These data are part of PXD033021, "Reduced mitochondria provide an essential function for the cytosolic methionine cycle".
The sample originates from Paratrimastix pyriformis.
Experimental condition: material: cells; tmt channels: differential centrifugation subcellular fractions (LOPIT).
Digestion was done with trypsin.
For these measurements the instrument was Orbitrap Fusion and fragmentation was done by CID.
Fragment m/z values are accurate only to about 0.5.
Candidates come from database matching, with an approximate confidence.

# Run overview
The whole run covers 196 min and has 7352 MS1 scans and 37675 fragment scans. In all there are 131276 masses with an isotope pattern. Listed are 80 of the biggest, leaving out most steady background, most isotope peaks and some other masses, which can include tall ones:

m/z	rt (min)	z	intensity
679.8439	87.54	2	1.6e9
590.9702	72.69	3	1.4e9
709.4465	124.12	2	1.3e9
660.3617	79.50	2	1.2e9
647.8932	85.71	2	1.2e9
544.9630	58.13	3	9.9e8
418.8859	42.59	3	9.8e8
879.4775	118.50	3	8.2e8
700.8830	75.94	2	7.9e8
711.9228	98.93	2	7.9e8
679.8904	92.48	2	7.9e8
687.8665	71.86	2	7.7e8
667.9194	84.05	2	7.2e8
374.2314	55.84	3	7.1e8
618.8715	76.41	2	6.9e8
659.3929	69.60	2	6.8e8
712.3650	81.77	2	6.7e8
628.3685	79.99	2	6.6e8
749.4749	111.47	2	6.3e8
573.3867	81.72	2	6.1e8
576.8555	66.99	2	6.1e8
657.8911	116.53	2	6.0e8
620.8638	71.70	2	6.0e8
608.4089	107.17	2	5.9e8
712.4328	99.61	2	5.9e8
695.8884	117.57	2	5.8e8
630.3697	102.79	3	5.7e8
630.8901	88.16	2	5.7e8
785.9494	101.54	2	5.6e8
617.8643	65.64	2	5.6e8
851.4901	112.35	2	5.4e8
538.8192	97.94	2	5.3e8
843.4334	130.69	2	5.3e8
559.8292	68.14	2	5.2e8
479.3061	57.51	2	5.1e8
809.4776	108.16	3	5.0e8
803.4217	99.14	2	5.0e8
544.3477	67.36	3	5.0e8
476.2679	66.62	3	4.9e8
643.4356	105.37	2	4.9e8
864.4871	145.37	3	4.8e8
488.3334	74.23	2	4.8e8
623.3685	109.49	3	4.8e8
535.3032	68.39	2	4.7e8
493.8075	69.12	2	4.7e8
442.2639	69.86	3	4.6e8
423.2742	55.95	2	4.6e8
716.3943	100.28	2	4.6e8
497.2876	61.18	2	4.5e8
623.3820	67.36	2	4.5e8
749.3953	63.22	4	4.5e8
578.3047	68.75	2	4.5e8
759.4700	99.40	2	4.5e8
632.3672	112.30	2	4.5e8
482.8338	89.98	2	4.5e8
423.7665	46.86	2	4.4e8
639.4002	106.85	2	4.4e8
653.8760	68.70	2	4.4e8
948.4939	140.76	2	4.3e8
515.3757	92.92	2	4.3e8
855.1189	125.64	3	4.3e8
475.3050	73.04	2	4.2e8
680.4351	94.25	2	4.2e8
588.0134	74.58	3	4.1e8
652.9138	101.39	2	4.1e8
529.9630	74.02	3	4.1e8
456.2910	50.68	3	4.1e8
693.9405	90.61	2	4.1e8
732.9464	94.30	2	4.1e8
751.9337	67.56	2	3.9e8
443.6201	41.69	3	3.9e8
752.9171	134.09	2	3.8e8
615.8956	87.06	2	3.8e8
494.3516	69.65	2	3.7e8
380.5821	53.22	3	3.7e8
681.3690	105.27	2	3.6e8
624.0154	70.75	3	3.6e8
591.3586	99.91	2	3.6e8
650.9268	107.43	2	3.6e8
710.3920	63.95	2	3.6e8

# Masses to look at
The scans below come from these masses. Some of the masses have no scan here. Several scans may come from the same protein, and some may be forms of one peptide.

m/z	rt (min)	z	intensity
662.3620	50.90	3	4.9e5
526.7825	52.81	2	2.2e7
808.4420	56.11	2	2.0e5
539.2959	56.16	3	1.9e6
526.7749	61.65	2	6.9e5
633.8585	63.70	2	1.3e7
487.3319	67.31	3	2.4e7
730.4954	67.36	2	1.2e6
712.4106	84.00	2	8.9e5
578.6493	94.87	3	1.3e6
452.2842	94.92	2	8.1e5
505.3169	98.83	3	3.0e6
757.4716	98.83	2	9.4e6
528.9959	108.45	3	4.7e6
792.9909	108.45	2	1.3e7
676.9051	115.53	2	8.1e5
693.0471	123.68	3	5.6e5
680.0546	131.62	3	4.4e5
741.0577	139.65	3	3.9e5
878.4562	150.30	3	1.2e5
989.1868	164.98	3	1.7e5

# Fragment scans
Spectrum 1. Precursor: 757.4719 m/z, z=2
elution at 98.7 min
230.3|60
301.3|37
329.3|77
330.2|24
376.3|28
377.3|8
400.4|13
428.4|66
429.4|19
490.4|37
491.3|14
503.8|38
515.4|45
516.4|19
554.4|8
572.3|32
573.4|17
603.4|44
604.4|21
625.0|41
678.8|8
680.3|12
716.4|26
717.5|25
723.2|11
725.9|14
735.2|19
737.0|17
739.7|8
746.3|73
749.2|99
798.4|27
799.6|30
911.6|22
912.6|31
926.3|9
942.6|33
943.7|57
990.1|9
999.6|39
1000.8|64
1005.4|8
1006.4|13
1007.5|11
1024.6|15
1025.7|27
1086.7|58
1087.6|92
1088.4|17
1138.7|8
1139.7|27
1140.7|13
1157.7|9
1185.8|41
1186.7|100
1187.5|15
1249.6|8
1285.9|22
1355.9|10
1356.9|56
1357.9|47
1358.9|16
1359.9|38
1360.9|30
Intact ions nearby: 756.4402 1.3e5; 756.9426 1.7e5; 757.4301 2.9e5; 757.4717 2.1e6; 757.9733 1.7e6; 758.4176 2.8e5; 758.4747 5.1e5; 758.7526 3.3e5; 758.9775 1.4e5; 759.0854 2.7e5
Peptide call: [TMT6plex]-VVSGPEILNK[TMT6plex]
Assignment confidence: 0.99
Could also be: nothing close
Peaks accounted for:
- 301.3: a(1)
- 329.3: b(1)
- 376.3: y(1)
- 377.3: y(1) isotope
- 400.4: a(2)
- 428.4: b(2)
- 429.4: b(2) isotope
- 490.4: y(2)
- 491.3: y(2) isotope
- 515.4: b(3)
- 516.4: b(3) isotope
- 554.4: b(4)-H2O
- 572.3: b(4)
- 603.4: y(3)
- 604.4: y(3) isotope
- 716.4: y(4)
- 798.4: b(6)
- 911.6: b(7)
- 942.6: y(6)
- 999.6: y(7)
- 1024.6: b(8)
- 1086.7: y(8)
- 1138.7: b(9)
- 1185.8: y(9)

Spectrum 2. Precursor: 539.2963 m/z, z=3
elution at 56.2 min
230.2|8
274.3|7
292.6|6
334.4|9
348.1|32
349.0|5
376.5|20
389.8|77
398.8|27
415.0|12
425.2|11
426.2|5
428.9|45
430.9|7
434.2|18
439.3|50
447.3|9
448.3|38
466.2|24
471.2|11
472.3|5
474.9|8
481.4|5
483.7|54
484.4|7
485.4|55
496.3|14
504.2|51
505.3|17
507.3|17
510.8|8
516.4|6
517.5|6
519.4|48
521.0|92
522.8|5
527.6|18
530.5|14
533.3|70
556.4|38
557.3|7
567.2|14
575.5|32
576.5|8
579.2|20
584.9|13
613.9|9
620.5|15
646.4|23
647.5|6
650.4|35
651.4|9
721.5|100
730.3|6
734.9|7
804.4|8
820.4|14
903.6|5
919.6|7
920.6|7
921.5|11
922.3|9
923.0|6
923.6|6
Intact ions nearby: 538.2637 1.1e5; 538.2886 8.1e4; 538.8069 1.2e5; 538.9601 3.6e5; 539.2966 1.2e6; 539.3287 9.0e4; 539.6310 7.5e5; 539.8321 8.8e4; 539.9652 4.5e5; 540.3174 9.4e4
Peptide call: [TMT6plex]-EHAQTVAALYQR
Assignment confidence: 0.99
Could also be: nothing close
Peaks accounted for:
- 348.1: b(4)^2+
- 398.8: b(5)^2+
- 439.3: b(6)-H2O^2+
- 448.3: b(6)^2+ or y(3)-H2O
- 466.2: y(3)
- 474.9: b(7)-H2O^2+
- 483.7: b(7)^2+
- 496.3: b(2)
- 519.4: b(8)^2+
- 533.3: p-H2O^3+
- 567.2: b(3)
- 579.2: y(4)
- 620.5: y(11)-H2O^2+
- 650.4: y(5)
- 651.4: y(5) isotope
- 721.5: b(11)^2+ or y(6)
- 820.4: y(7)
- 921.5: y(8)

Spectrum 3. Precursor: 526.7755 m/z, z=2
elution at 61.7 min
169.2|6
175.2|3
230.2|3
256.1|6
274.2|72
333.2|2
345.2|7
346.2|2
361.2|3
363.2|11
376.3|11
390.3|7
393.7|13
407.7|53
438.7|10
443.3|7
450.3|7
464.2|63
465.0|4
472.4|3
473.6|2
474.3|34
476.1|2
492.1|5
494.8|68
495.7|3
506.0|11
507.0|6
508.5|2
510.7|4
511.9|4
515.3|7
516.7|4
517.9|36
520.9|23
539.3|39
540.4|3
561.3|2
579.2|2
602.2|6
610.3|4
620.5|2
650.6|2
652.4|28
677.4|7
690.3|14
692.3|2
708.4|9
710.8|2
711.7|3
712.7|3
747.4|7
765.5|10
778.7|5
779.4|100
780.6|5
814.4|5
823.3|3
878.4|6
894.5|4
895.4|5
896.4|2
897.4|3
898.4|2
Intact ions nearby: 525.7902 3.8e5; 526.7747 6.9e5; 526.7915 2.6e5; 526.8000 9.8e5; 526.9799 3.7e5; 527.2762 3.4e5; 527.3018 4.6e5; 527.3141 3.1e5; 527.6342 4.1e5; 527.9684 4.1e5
Peptide call: [TMT6plex]-MISEGMR
Assignment confidence: 0.80
Could also be: nothing close
Peaks accounted for:
- 175.2: y(1)
- 333.2: a(1)
- 345.2: y(3)-H2O
- 361.2: b(1)
- 363.2: y(3)
- 474.3: b(2)
- 492.1: y(4)
- 517.9: p-H2O^2+
- 690.3: b(4)
- 692.3: y(6)
- 747.4: b(5)
- 878.4: b(6)

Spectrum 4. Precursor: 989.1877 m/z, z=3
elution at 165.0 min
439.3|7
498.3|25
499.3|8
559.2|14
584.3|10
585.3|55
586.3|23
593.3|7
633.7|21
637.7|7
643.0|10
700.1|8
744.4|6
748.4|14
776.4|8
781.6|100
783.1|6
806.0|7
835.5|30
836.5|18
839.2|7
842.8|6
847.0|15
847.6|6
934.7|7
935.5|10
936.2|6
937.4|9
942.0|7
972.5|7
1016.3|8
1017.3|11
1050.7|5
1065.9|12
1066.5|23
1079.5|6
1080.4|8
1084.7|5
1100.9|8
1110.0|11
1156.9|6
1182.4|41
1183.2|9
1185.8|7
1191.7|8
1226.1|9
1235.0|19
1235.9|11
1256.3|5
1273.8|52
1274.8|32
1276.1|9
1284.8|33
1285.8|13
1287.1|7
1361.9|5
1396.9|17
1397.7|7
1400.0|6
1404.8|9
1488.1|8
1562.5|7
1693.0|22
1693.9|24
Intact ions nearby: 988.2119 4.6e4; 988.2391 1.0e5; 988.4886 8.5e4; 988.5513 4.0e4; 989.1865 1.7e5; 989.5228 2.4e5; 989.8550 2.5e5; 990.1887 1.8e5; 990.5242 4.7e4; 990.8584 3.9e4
Peptide call: [TMT6plex]-DITPGEELTVNYMPELVSYSPLIR
Assignment confidence: 0.99
Could also be: nothing close
Peaks accounted for:
- 498.3: y(4)
- 499.3: y(4) isotope
- 559.2: b(3)
- 585.3: y(5)
- 586.3: y(5) isotope
- 643.0: b(10)^2+
- 748.4: y(6)
- 781.6: b(12)^2+
- 835.5: y(7)
- 836.5: y(7) isotope
- 847.0: b(13)^2+
- 934.7: y(8)
- 1016.3: b(16)^2+
- 1065.9: b(17)^2+
- 1084.7: b(8)
- 1100.9: b(18)-H2O^2+
- 1110.0: b(18)^2+
- 1182.4: b(19)-H2O^2+
- 1185.8: b(9)
- 1226.1: b(20)-H2O^2+ or b(20)-NH3^2+
- 1235.0: b(20)^2+
- 1273.8: y(11)
- 1274.8: y(11) isotope
- 1284.8: b(10)
- 1285.8: b(10) isotope
- 1404.8: y(12)
- 1693.0: b(13)
- 1693.9: b(13) isotope

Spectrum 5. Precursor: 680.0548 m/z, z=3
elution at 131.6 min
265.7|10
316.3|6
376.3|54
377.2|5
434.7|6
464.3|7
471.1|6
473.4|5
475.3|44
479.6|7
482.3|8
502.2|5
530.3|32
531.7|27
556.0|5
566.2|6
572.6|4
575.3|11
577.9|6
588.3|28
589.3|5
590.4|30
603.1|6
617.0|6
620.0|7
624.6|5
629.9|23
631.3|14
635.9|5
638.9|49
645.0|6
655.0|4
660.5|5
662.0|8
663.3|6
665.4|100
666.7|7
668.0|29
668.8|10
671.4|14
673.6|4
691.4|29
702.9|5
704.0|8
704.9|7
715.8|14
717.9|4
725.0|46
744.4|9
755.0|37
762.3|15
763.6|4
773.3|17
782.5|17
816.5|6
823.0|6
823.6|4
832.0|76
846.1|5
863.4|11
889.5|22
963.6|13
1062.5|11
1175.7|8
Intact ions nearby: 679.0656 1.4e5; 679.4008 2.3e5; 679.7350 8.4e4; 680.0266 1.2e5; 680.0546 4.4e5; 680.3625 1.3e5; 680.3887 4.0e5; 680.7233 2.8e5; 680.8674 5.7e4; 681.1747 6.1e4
Peptide call: [TMT6plex]-EVDSVGFVLTATDVK[TMT6plex]
Assignment confidence: 0.99
Could also be: nothing close
Peaks accounted for:
- 376.3: y(1)
- 377.2: y(1) isotope
- 475.3: y(2)
- 482.3: b(7)^2+
- 531.7: b(8)^2+
- 588.3: b(9)^2+
- 590.4: y(3)
- 629.9: b(10)-H2O^2+
- 631.3: y(10)-H2O^2+
- 638.9: b(10)^2+
- 660.5: b(4)
- 665.4: b(11)-H2O^2+
- 691.4: y(4)
- 715.8: b(12)-H2O^2+
- 725.0: b(12)^2+
- 744.4: y(5)-H2O
- 762.3: y(5)
- 773.3: b(13)-H2O^2+
- 816.5: b(6)
- 832.0: b(14)^2+
- 863.4: y(6)
- 963.6: b(7)
- 1062.5: b(8)
- 1175.7: b(9)

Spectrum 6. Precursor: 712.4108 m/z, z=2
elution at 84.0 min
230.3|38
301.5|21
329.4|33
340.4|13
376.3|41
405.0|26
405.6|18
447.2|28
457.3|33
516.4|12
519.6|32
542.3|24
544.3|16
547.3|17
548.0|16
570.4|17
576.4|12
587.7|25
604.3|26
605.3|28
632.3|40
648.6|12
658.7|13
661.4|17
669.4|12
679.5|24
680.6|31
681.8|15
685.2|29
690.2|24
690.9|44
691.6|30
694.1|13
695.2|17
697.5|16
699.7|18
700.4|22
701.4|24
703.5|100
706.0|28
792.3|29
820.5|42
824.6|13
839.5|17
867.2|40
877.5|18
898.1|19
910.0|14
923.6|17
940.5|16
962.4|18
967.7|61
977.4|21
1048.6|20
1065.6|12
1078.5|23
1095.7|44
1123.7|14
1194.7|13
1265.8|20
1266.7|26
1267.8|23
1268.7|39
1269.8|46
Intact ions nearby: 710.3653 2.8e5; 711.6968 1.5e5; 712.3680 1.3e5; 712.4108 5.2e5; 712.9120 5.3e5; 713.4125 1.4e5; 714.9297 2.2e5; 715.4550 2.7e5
Peptide call: [TMT6plex]-VQFGMGQAK[TMT6plex]
Assignment confidence: 0.99
Could also be: nothing close
Peaks accounted for:
- 301.5: a(1)
- 329.4: b(1)
- 376.3: y(1)
- 447.2: y(2)
- 457.3: b(2)
- 576.4: a(3)
- 604.3: b(3)
- 632.3: y(4)
- 661.4: b(4)
- 703.5: p-H2O^2+
- 792.3: b(5)
- 820.5: y(6)
- 967.7: y(7)
- 977.4: b(7)
- 1048.6: b(8)
- 1095.7: y(8)

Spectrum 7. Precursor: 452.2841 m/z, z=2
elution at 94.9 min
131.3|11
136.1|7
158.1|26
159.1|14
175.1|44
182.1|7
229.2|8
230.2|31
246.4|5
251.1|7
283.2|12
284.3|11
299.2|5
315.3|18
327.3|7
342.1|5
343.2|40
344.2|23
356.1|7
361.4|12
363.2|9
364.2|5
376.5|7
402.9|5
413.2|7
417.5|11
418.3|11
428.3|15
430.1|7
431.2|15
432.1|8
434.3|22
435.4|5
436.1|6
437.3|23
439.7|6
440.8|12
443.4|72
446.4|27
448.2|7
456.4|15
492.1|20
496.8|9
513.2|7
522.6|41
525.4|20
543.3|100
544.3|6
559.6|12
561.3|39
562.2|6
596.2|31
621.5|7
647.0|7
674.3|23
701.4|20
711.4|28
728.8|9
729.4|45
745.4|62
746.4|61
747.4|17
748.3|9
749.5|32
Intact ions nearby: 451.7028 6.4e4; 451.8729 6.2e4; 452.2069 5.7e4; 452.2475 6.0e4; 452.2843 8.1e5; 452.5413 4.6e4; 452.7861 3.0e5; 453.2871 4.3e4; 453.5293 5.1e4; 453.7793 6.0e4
Peptide call: no peptide assigned

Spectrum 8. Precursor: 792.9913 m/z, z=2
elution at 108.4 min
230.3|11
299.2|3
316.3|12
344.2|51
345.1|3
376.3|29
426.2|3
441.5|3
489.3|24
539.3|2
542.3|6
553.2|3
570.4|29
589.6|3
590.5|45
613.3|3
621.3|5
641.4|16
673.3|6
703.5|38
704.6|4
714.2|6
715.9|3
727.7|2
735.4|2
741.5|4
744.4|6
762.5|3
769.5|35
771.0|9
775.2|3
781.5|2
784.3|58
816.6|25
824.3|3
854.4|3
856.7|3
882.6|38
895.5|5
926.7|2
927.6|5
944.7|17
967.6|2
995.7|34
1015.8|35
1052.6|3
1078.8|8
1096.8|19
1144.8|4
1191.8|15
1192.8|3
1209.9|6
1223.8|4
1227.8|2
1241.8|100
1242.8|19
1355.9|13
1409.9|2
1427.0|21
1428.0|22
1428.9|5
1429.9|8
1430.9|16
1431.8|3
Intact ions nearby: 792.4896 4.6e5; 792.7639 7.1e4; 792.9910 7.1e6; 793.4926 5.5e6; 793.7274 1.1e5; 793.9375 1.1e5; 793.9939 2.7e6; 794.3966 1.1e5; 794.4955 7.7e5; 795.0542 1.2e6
Peptide call: [TMT6plex]-NPEAQLLTLK[TMT6plex]
Assignment confidence: 0.99
Could also be: nothing close
Peaks accounted for:
- 316.3: a(1)
- 344.2: b(1)
- 376.3: y(1)
- 441.5: b(2)
- 489.3: y(2)
- 553.2: b(3)-NH3
- 570.4: b(3)
- 590.5: y(3)
- 641.4: b(4)
- 703.5: y(4)
- 704.6: y(4) isotope
- 741.5: a(5)
- 769.5: b(5)
- 784.3: p-H2O^2+
- 816.6: y(5)
- 882.6: b(6)
- 926.7: y(6)-H2O
- 927.6: y(6)-NH3
- 944.7: y(6)
- 967.6: a(7)
- 995.7: b(7)
- 1015.8: y(7)
- 1078.8: b(8)-H2O
- 1096.8: b(8)
- 1144.8: y(8)
- 1191.8: b(9)-H2O
- 1209.9: b(9)
- 1223.8: y(9)-H2O
- 1241.8: y(9)
- 1242.8: y(9) isotope

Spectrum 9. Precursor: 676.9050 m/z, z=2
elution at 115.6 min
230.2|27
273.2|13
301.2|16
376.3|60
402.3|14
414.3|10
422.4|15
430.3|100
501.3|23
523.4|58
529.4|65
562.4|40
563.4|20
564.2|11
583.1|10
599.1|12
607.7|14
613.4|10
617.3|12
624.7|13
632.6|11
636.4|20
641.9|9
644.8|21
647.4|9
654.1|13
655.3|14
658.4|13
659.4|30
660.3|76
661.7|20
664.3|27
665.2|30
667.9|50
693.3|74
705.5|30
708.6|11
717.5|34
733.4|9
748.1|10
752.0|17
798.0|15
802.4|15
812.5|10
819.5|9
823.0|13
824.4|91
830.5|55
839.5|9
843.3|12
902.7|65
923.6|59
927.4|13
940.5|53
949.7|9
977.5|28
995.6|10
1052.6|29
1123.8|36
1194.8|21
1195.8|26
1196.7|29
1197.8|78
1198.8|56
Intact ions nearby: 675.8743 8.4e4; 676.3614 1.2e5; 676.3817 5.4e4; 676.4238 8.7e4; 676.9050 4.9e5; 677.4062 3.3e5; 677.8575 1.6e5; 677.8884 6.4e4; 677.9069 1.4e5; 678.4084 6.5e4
Peptide call: no confident match

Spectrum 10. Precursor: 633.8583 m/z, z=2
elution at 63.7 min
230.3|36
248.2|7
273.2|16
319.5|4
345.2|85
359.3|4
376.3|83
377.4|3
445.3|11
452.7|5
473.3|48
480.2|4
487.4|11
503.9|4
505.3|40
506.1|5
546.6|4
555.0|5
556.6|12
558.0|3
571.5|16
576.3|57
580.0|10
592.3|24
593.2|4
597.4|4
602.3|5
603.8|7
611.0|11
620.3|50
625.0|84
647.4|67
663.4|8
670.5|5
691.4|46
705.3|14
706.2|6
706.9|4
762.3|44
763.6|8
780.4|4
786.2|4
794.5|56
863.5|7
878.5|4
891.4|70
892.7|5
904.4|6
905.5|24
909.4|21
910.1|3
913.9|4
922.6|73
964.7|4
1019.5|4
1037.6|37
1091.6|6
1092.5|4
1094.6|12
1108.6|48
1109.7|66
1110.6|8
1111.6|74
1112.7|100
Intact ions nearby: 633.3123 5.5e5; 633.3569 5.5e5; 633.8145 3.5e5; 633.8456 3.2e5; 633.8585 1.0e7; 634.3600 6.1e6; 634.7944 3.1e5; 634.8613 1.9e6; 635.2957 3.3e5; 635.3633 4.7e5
Peptide call: [TMT6plex]-DQFAAEK[TMT6plex]
Assignment confidence: 0.99
Could also be: nothing close
Peaks accounted for:
- 345.2: b(1)
- 359.3: y(1)-NH3
- 376.3: y(1)
- 377.4: y(1) isotope
- 445.3: a(2)
- 473.3: b(2)
- 487.4: y(2)-H2O
- 505.3: y(2)
- 506.1: y(2) isotope
- 576.3: y(3)
- 592.3: a(3)
- 602.3: b(3)-H2O
- 620.3: b(3)
- 625.0: p-H2O^2+
- 647.4: y(4)
- 663.4: a(4)
- 691.4: b(4)
- 762.3: b(5)
- 794.5: y(5)
- 863.5: a(6)
- 891.4: b(6)
- 904.4: y(6)-H2O
- 905.5: y(6)-NH3
- 922.6: y(6)

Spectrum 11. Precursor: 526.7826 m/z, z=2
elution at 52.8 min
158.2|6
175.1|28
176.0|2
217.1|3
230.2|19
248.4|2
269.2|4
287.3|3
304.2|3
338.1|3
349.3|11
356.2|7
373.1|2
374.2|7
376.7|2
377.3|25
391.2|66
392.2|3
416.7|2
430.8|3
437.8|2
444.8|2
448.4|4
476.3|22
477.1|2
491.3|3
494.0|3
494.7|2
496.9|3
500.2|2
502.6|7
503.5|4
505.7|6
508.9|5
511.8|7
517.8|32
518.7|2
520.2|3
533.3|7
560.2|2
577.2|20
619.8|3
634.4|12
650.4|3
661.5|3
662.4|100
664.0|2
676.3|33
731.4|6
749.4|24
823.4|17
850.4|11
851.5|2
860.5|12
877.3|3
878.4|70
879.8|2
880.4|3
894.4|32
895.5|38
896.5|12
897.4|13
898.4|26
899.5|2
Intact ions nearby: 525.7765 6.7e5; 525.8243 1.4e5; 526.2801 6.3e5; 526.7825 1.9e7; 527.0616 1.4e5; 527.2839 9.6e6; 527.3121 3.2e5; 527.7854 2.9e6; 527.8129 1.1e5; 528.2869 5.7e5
Peptide call: [TMT6plex]-FVGESER
Assignment confidence: 0.99
Could also be: nothing close
Peaks accounted for:
- 175.1: y(1)
- 304.2: y(2)
- 349.3: a(1)
- 373.1: y(3)-H2O
- 374.2: y(3)-NH3
- 377.3: b(1)
- 391.2: y(3)
- 392.2: y(3) isotope
- 448.4: a(2)
- 476.3: b(2)
- 477.1: b(2) isotope
- 517.8: p-H2O^2+
- 520.2: y(4)
- 533.3: b(3)
- 577.2: y(5)
- 634.4: a(4)
- 662.4: b(4)
- 676.3: y(6)
- 731.4: b(5)-H2O
- 749.4: b(5)
- 850.4: a(6)
- 860.5: b(6)-H2O
- 878.4: b(6)

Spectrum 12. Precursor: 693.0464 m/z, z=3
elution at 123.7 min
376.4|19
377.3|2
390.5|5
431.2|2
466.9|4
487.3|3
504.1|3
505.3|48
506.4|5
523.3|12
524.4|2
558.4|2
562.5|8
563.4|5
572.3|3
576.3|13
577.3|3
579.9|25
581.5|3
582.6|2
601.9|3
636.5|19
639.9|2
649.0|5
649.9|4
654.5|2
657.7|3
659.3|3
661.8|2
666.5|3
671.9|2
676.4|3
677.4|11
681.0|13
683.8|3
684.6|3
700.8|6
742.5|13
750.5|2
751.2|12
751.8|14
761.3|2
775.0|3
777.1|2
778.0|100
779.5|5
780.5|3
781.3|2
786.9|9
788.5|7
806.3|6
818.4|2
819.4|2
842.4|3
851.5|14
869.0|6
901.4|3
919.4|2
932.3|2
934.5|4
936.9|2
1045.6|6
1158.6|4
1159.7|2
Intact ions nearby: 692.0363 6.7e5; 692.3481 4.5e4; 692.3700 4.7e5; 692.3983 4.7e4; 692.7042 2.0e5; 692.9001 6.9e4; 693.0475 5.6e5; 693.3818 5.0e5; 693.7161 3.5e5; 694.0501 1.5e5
Peptide call: [TMT6plex]-C[Carbamidomethyl]DINEALILETAEK[TMT6plex]
Assignment confidence: 0.99
Could also be: nothing close
Peaks accounted for:
- 376.4: y(1)
- 377.3: y(1) isotope
- 505.3: y(2) or b(2)
- 523.3: b(7)^2+
- 558.4: y(3)-H2O
- 576.3: y(3)
- 577.3: y(3) isotope
- 579.9: b(8)^2+
- 636.5: b(9)^2+
- 677.4: y(4)
- 742.5: b(11)-H2O^2+
- 751.8: b(11)^2+
- 778.0: b(12)-H2O^2+ or y(12)-H2O^2+
- 786.9: b(12)^2+ or y(12)^2+
- 788.5: y(5)-H2O
- 806.3: y(5)
- 851.5: b(13)^2+
- 919.4: y(6)
- 1045.6: b(7)
- 1158.6: b(8)
- 1159.7: b(8) isotope

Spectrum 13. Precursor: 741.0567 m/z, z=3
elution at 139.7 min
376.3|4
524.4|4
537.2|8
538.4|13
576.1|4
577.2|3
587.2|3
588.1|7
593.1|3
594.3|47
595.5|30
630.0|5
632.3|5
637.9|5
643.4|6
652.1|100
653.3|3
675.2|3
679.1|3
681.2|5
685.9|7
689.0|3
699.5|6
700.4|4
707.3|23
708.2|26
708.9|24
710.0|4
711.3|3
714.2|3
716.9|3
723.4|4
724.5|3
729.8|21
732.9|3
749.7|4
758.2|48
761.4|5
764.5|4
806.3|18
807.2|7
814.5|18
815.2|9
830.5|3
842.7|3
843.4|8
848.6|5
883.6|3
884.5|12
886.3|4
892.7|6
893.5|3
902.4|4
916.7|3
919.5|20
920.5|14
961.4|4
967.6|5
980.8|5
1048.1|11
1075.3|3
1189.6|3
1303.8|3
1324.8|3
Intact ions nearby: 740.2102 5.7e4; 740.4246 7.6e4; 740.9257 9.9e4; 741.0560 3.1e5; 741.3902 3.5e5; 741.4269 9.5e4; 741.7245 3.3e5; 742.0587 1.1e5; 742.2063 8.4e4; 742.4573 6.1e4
Peptide call: [TMT6plex]-MDGVESLNNILVIGM[Oxidation]TNR
Assignment confidence: 0.99
Could also be: nothing close
Peaks accounted for:
- 537.2: y(4)
- 538.4: b(8)^2+
- 594.3: y(5)
- 595.5: b(9)^2+
- 632.3: b(4)
- 652.1: b(10)^2+
- 707.3: y(6)
- 708.2: b(11)^2+
- 758.2: b(12)^2+
- 761.4: b(5)
- 806.3: y(7)
- 807.2: y(7) isotope
- 814.5: b(13)^2+
- 919.5: y(8)
- 920.5: y(8) isotope
- 961.4: b(7)
- 1189.6: b(9)

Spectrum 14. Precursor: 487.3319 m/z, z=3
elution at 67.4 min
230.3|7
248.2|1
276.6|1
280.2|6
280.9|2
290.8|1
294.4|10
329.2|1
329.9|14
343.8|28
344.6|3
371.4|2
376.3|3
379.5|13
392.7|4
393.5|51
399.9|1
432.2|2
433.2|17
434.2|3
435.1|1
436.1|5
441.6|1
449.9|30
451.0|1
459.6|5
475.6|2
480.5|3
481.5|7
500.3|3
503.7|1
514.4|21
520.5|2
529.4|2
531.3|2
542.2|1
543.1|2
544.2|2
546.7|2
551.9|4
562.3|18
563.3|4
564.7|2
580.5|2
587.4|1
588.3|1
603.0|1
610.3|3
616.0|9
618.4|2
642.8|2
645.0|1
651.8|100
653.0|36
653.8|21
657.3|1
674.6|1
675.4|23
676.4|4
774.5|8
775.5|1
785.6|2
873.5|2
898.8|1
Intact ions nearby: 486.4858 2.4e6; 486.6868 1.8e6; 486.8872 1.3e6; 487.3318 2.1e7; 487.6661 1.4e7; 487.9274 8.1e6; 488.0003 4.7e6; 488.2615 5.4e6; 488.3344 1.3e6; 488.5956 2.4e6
Peptide call: [TMT6plex]-K[TMT6plex]VVLEGK[TMT6plex]
Assignment confidence: 0.99
Could also be: nothing close
Peaks accounted for:
- 294.4: b(1)^2+
- 343.8: b(2)^2+
- 376.3: y(1)
- 393.5: b(3)^2+
- 433.2: y(2)
- 434.2: y(2) isotope
- 449.9: b(4)^2+
- 481.5: p-H2O^3+
- 514.4: b(5)^2+
- 562.3: y(3)
- 563.3: y(3) isotope
- 675.4: y(4)
- 676.4: y(4) isotope
- 774.5: y(5)
- 775.5: y(5) isotope
- 873.5: y(6)

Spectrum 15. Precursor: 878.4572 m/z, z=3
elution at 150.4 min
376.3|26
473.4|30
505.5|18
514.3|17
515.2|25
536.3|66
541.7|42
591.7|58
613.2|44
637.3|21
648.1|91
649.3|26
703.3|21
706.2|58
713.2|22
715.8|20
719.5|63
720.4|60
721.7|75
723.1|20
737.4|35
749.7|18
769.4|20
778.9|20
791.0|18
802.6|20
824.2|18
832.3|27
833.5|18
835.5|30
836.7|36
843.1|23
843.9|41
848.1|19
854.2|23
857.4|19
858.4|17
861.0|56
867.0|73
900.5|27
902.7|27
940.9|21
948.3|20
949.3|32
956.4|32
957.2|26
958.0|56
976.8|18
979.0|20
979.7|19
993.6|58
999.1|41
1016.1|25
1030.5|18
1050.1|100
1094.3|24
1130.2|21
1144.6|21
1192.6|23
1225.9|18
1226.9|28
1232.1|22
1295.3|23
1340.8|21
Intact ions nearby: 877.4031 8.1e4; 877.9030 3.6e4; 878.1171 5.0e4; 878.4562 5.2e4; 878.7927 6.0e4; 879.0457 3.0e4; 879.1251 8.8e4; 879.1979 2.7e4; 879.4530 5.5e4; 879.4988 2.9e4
Peptide call: [TMT6plex]-GDDSDLHLVIFDEIDAIC[Carbamidomethyl]K[TMT6plex]
Assignment confidence: 0.99
Could also be: nothing close
Peaks accounted for:
- 376.3: y(1)
- 536.3: y(2)
- 541.7: b(8)^2+
- 591.7: b(9)^2+
- 648.1: b(10)^2+
- 703.3: y(4)-NH3
- 719.5: b(5)
- 721.7: b(11)^2+
- 778.9: b(12)^2+
- 832.3: b(6)
- 833.5: b(6) isotope
- 835.5: y(5)
- 843.9: b(13)^2+
- 1192.6: y(8)

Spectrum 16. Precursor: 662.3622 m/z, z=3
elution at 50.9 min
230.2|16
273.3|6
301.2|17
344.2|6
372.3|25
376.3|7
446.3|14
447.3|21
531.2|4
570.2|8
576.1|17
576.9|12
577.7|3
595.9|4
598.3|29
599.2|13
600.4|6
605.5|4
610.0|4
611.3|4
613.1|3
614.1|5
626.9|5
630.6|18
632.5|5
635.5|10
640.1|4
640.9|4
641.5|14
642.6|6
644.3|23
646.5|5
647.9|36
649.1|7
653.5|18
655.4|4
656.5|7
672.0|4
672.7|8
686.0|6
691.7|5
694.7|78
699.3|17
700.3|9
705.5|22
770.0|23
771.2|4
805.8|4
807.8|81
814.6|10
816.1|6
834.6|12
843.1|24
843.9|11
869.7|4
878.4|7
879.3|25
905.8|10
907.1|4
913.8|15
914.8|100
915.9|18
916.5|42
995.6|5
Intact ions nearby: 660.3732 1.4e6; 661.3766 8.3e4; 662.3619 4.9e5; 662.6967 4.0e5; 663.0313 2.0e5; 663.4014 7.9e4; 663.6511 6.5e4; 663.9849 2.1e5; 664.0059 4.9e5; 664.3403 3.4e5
Peptide call: [TMT6plex]-AAPETPGAAREEEAK[TMT6plex]
Assignment confidence: 0.99
Could also be: nothing close
Peaks accounted for:
- 273.3: a(1)
- 301.2: b(1)
- 344.2: a(2)
- 372.3: b(2)
- 376.3: y(1)
- 447.3: y(2)
- 531.2: y(7)^2+
- 598.3: b(4)
- 599.2: b(4) isotope
- 640.9: b(11)^2+
- 644.3: y(10)^2+
- 694.7: y(11)^2+
- 699.3: b(5)
- 700.3: b(5) isotope
- 705.5: y(4) or b(12)^2+
- 770.0: b(13)^2+
- 807.8: y(13)^2+
- 834.6: y(5)
- 843.1: y(14)^2+
- 995.6: b(9)

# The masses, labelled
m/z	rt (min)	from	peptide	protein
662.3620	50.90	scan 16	[TMT6plex]-AAPETPGAAREEEAK[TMT6plex]	Chromo domain-containing protein (A0ABQ8UIE8)
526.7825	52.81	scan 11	[TMT6plex]-FVGESER	Vesicle-fusing ATPase (A0ABQ8UCR1)
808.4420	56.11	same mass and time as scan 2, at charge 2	[TMT6plex]-EHAQTVAALYQR	SET domain-containing protein (A0ABQ8UWG2)
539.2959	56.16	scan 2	[TMT6plex]-EHAQTVAALYQR	SET domain-containing protein (A0ABQ8UWG2)
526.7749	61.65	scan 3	[TMT6plex]-MISEGMR (uncertain)	Alpha-galactosidase (A0ABQ8UT85), if the peptide is right
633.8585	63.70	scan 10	[TMT6plex]-DQFAAEK[TMT6plex]	Chromo domain-containing protein (A0ABQ8UIE8)
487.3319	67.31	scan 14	[TMT6plex]-K[TMT6plex]VVLEGK[TMT6plex]	Vesicle-fusing ATPase (A0ABQ8UCR1)
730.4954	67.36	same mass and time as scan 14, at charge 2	[TMT6plex]-K[TMT6plex]VVLEGK[TMT6plex]	Vesicle-fusing ATPase (A0ABQ8UCR1)
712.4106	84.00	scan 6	[TMT6plex]-VQFGMGQAK[TMT6plex]	Vesicle-fusing ATPase (A0ABQ8UCR1)
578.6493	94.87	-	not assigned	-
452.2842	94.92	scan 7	not assigned	-
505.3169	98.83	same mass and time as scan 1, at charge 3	[TMT6plex]-VVSGPEILNK[TMT6plex]	Vesicle-fusing ATPase (A0ABQ8UCR1)
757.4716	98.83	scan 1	[TMT6plex]-VVSGPEILNK[TMT6plex]	Vesicle-fusing ATPase (A0ABQ8UCR1)
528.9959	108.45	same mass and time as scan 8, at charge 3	[TMT6plex]-NPEAQLLTLK[TMT6plex]	Vesicle-fusing ATPase (A0ABQ8UCR1)
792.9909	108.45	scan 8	[TMT6plex]-NPEAQLLTLK[TMT6plex]	Vesicle-fusing ATPase (A0ABQ8UCR1)
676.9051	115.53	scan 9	not assigned	-
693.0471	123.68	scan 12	[TMT6plex]-C[Carbamidomethyl]DINEALILETAEK[TMT6plex]	Alpha-galactosidase (A0ABQ8UT85)
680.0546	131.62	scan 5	[TMT6plex]-EVDSVGFVLTATDVK[TMT6plex]	Vesicle-fusing ATPase (A0ABQ8UCR1)
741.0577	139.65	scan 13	[TMT6plex]-MDGVESLNNILVIGM[Oxidation]TNR	Vesicle-fusing ATPase (A0ABQ8UCR1)
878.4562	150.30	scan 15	[TMT6plex]-GDDSDLHLVIFDEIDAIC[Carbamidomethyl]K[TMT6plex]	Vesicle-fusing ATPase (A0ABQ8UCR1)
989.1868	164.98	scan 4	[TMT6plex]-DITPGEELTVNYMPELVSYSPLIR	SET domain-containing protein (A0ABQ8UWG2)

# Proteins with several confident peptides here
- Scans 1, 5, 6, 8, 11, 13, 14 and 15: 8 peptides of Vesicle-fusing ATPase (PAPYR_9960, A0ABQ8UCR1). These scans cover residues 184-192, 549-555, 579-593, 634-643, 729-745, 762-780 and 803-820 of its 862 residues.
- Scans 2 and 4: 2 peptides of SET domain-containing protein (PAPYR_1816, A0ABQ8UWG2). These scans cover residues 428-439 and 508-531 of its 604 residues.
- Scans 10 and 16: 2 peptides of Chromo domain-containing protein (PAPYR_5043, A0ABQ8UIE8). These scans cover residues 62-68 and 136-150 of its 362 residues.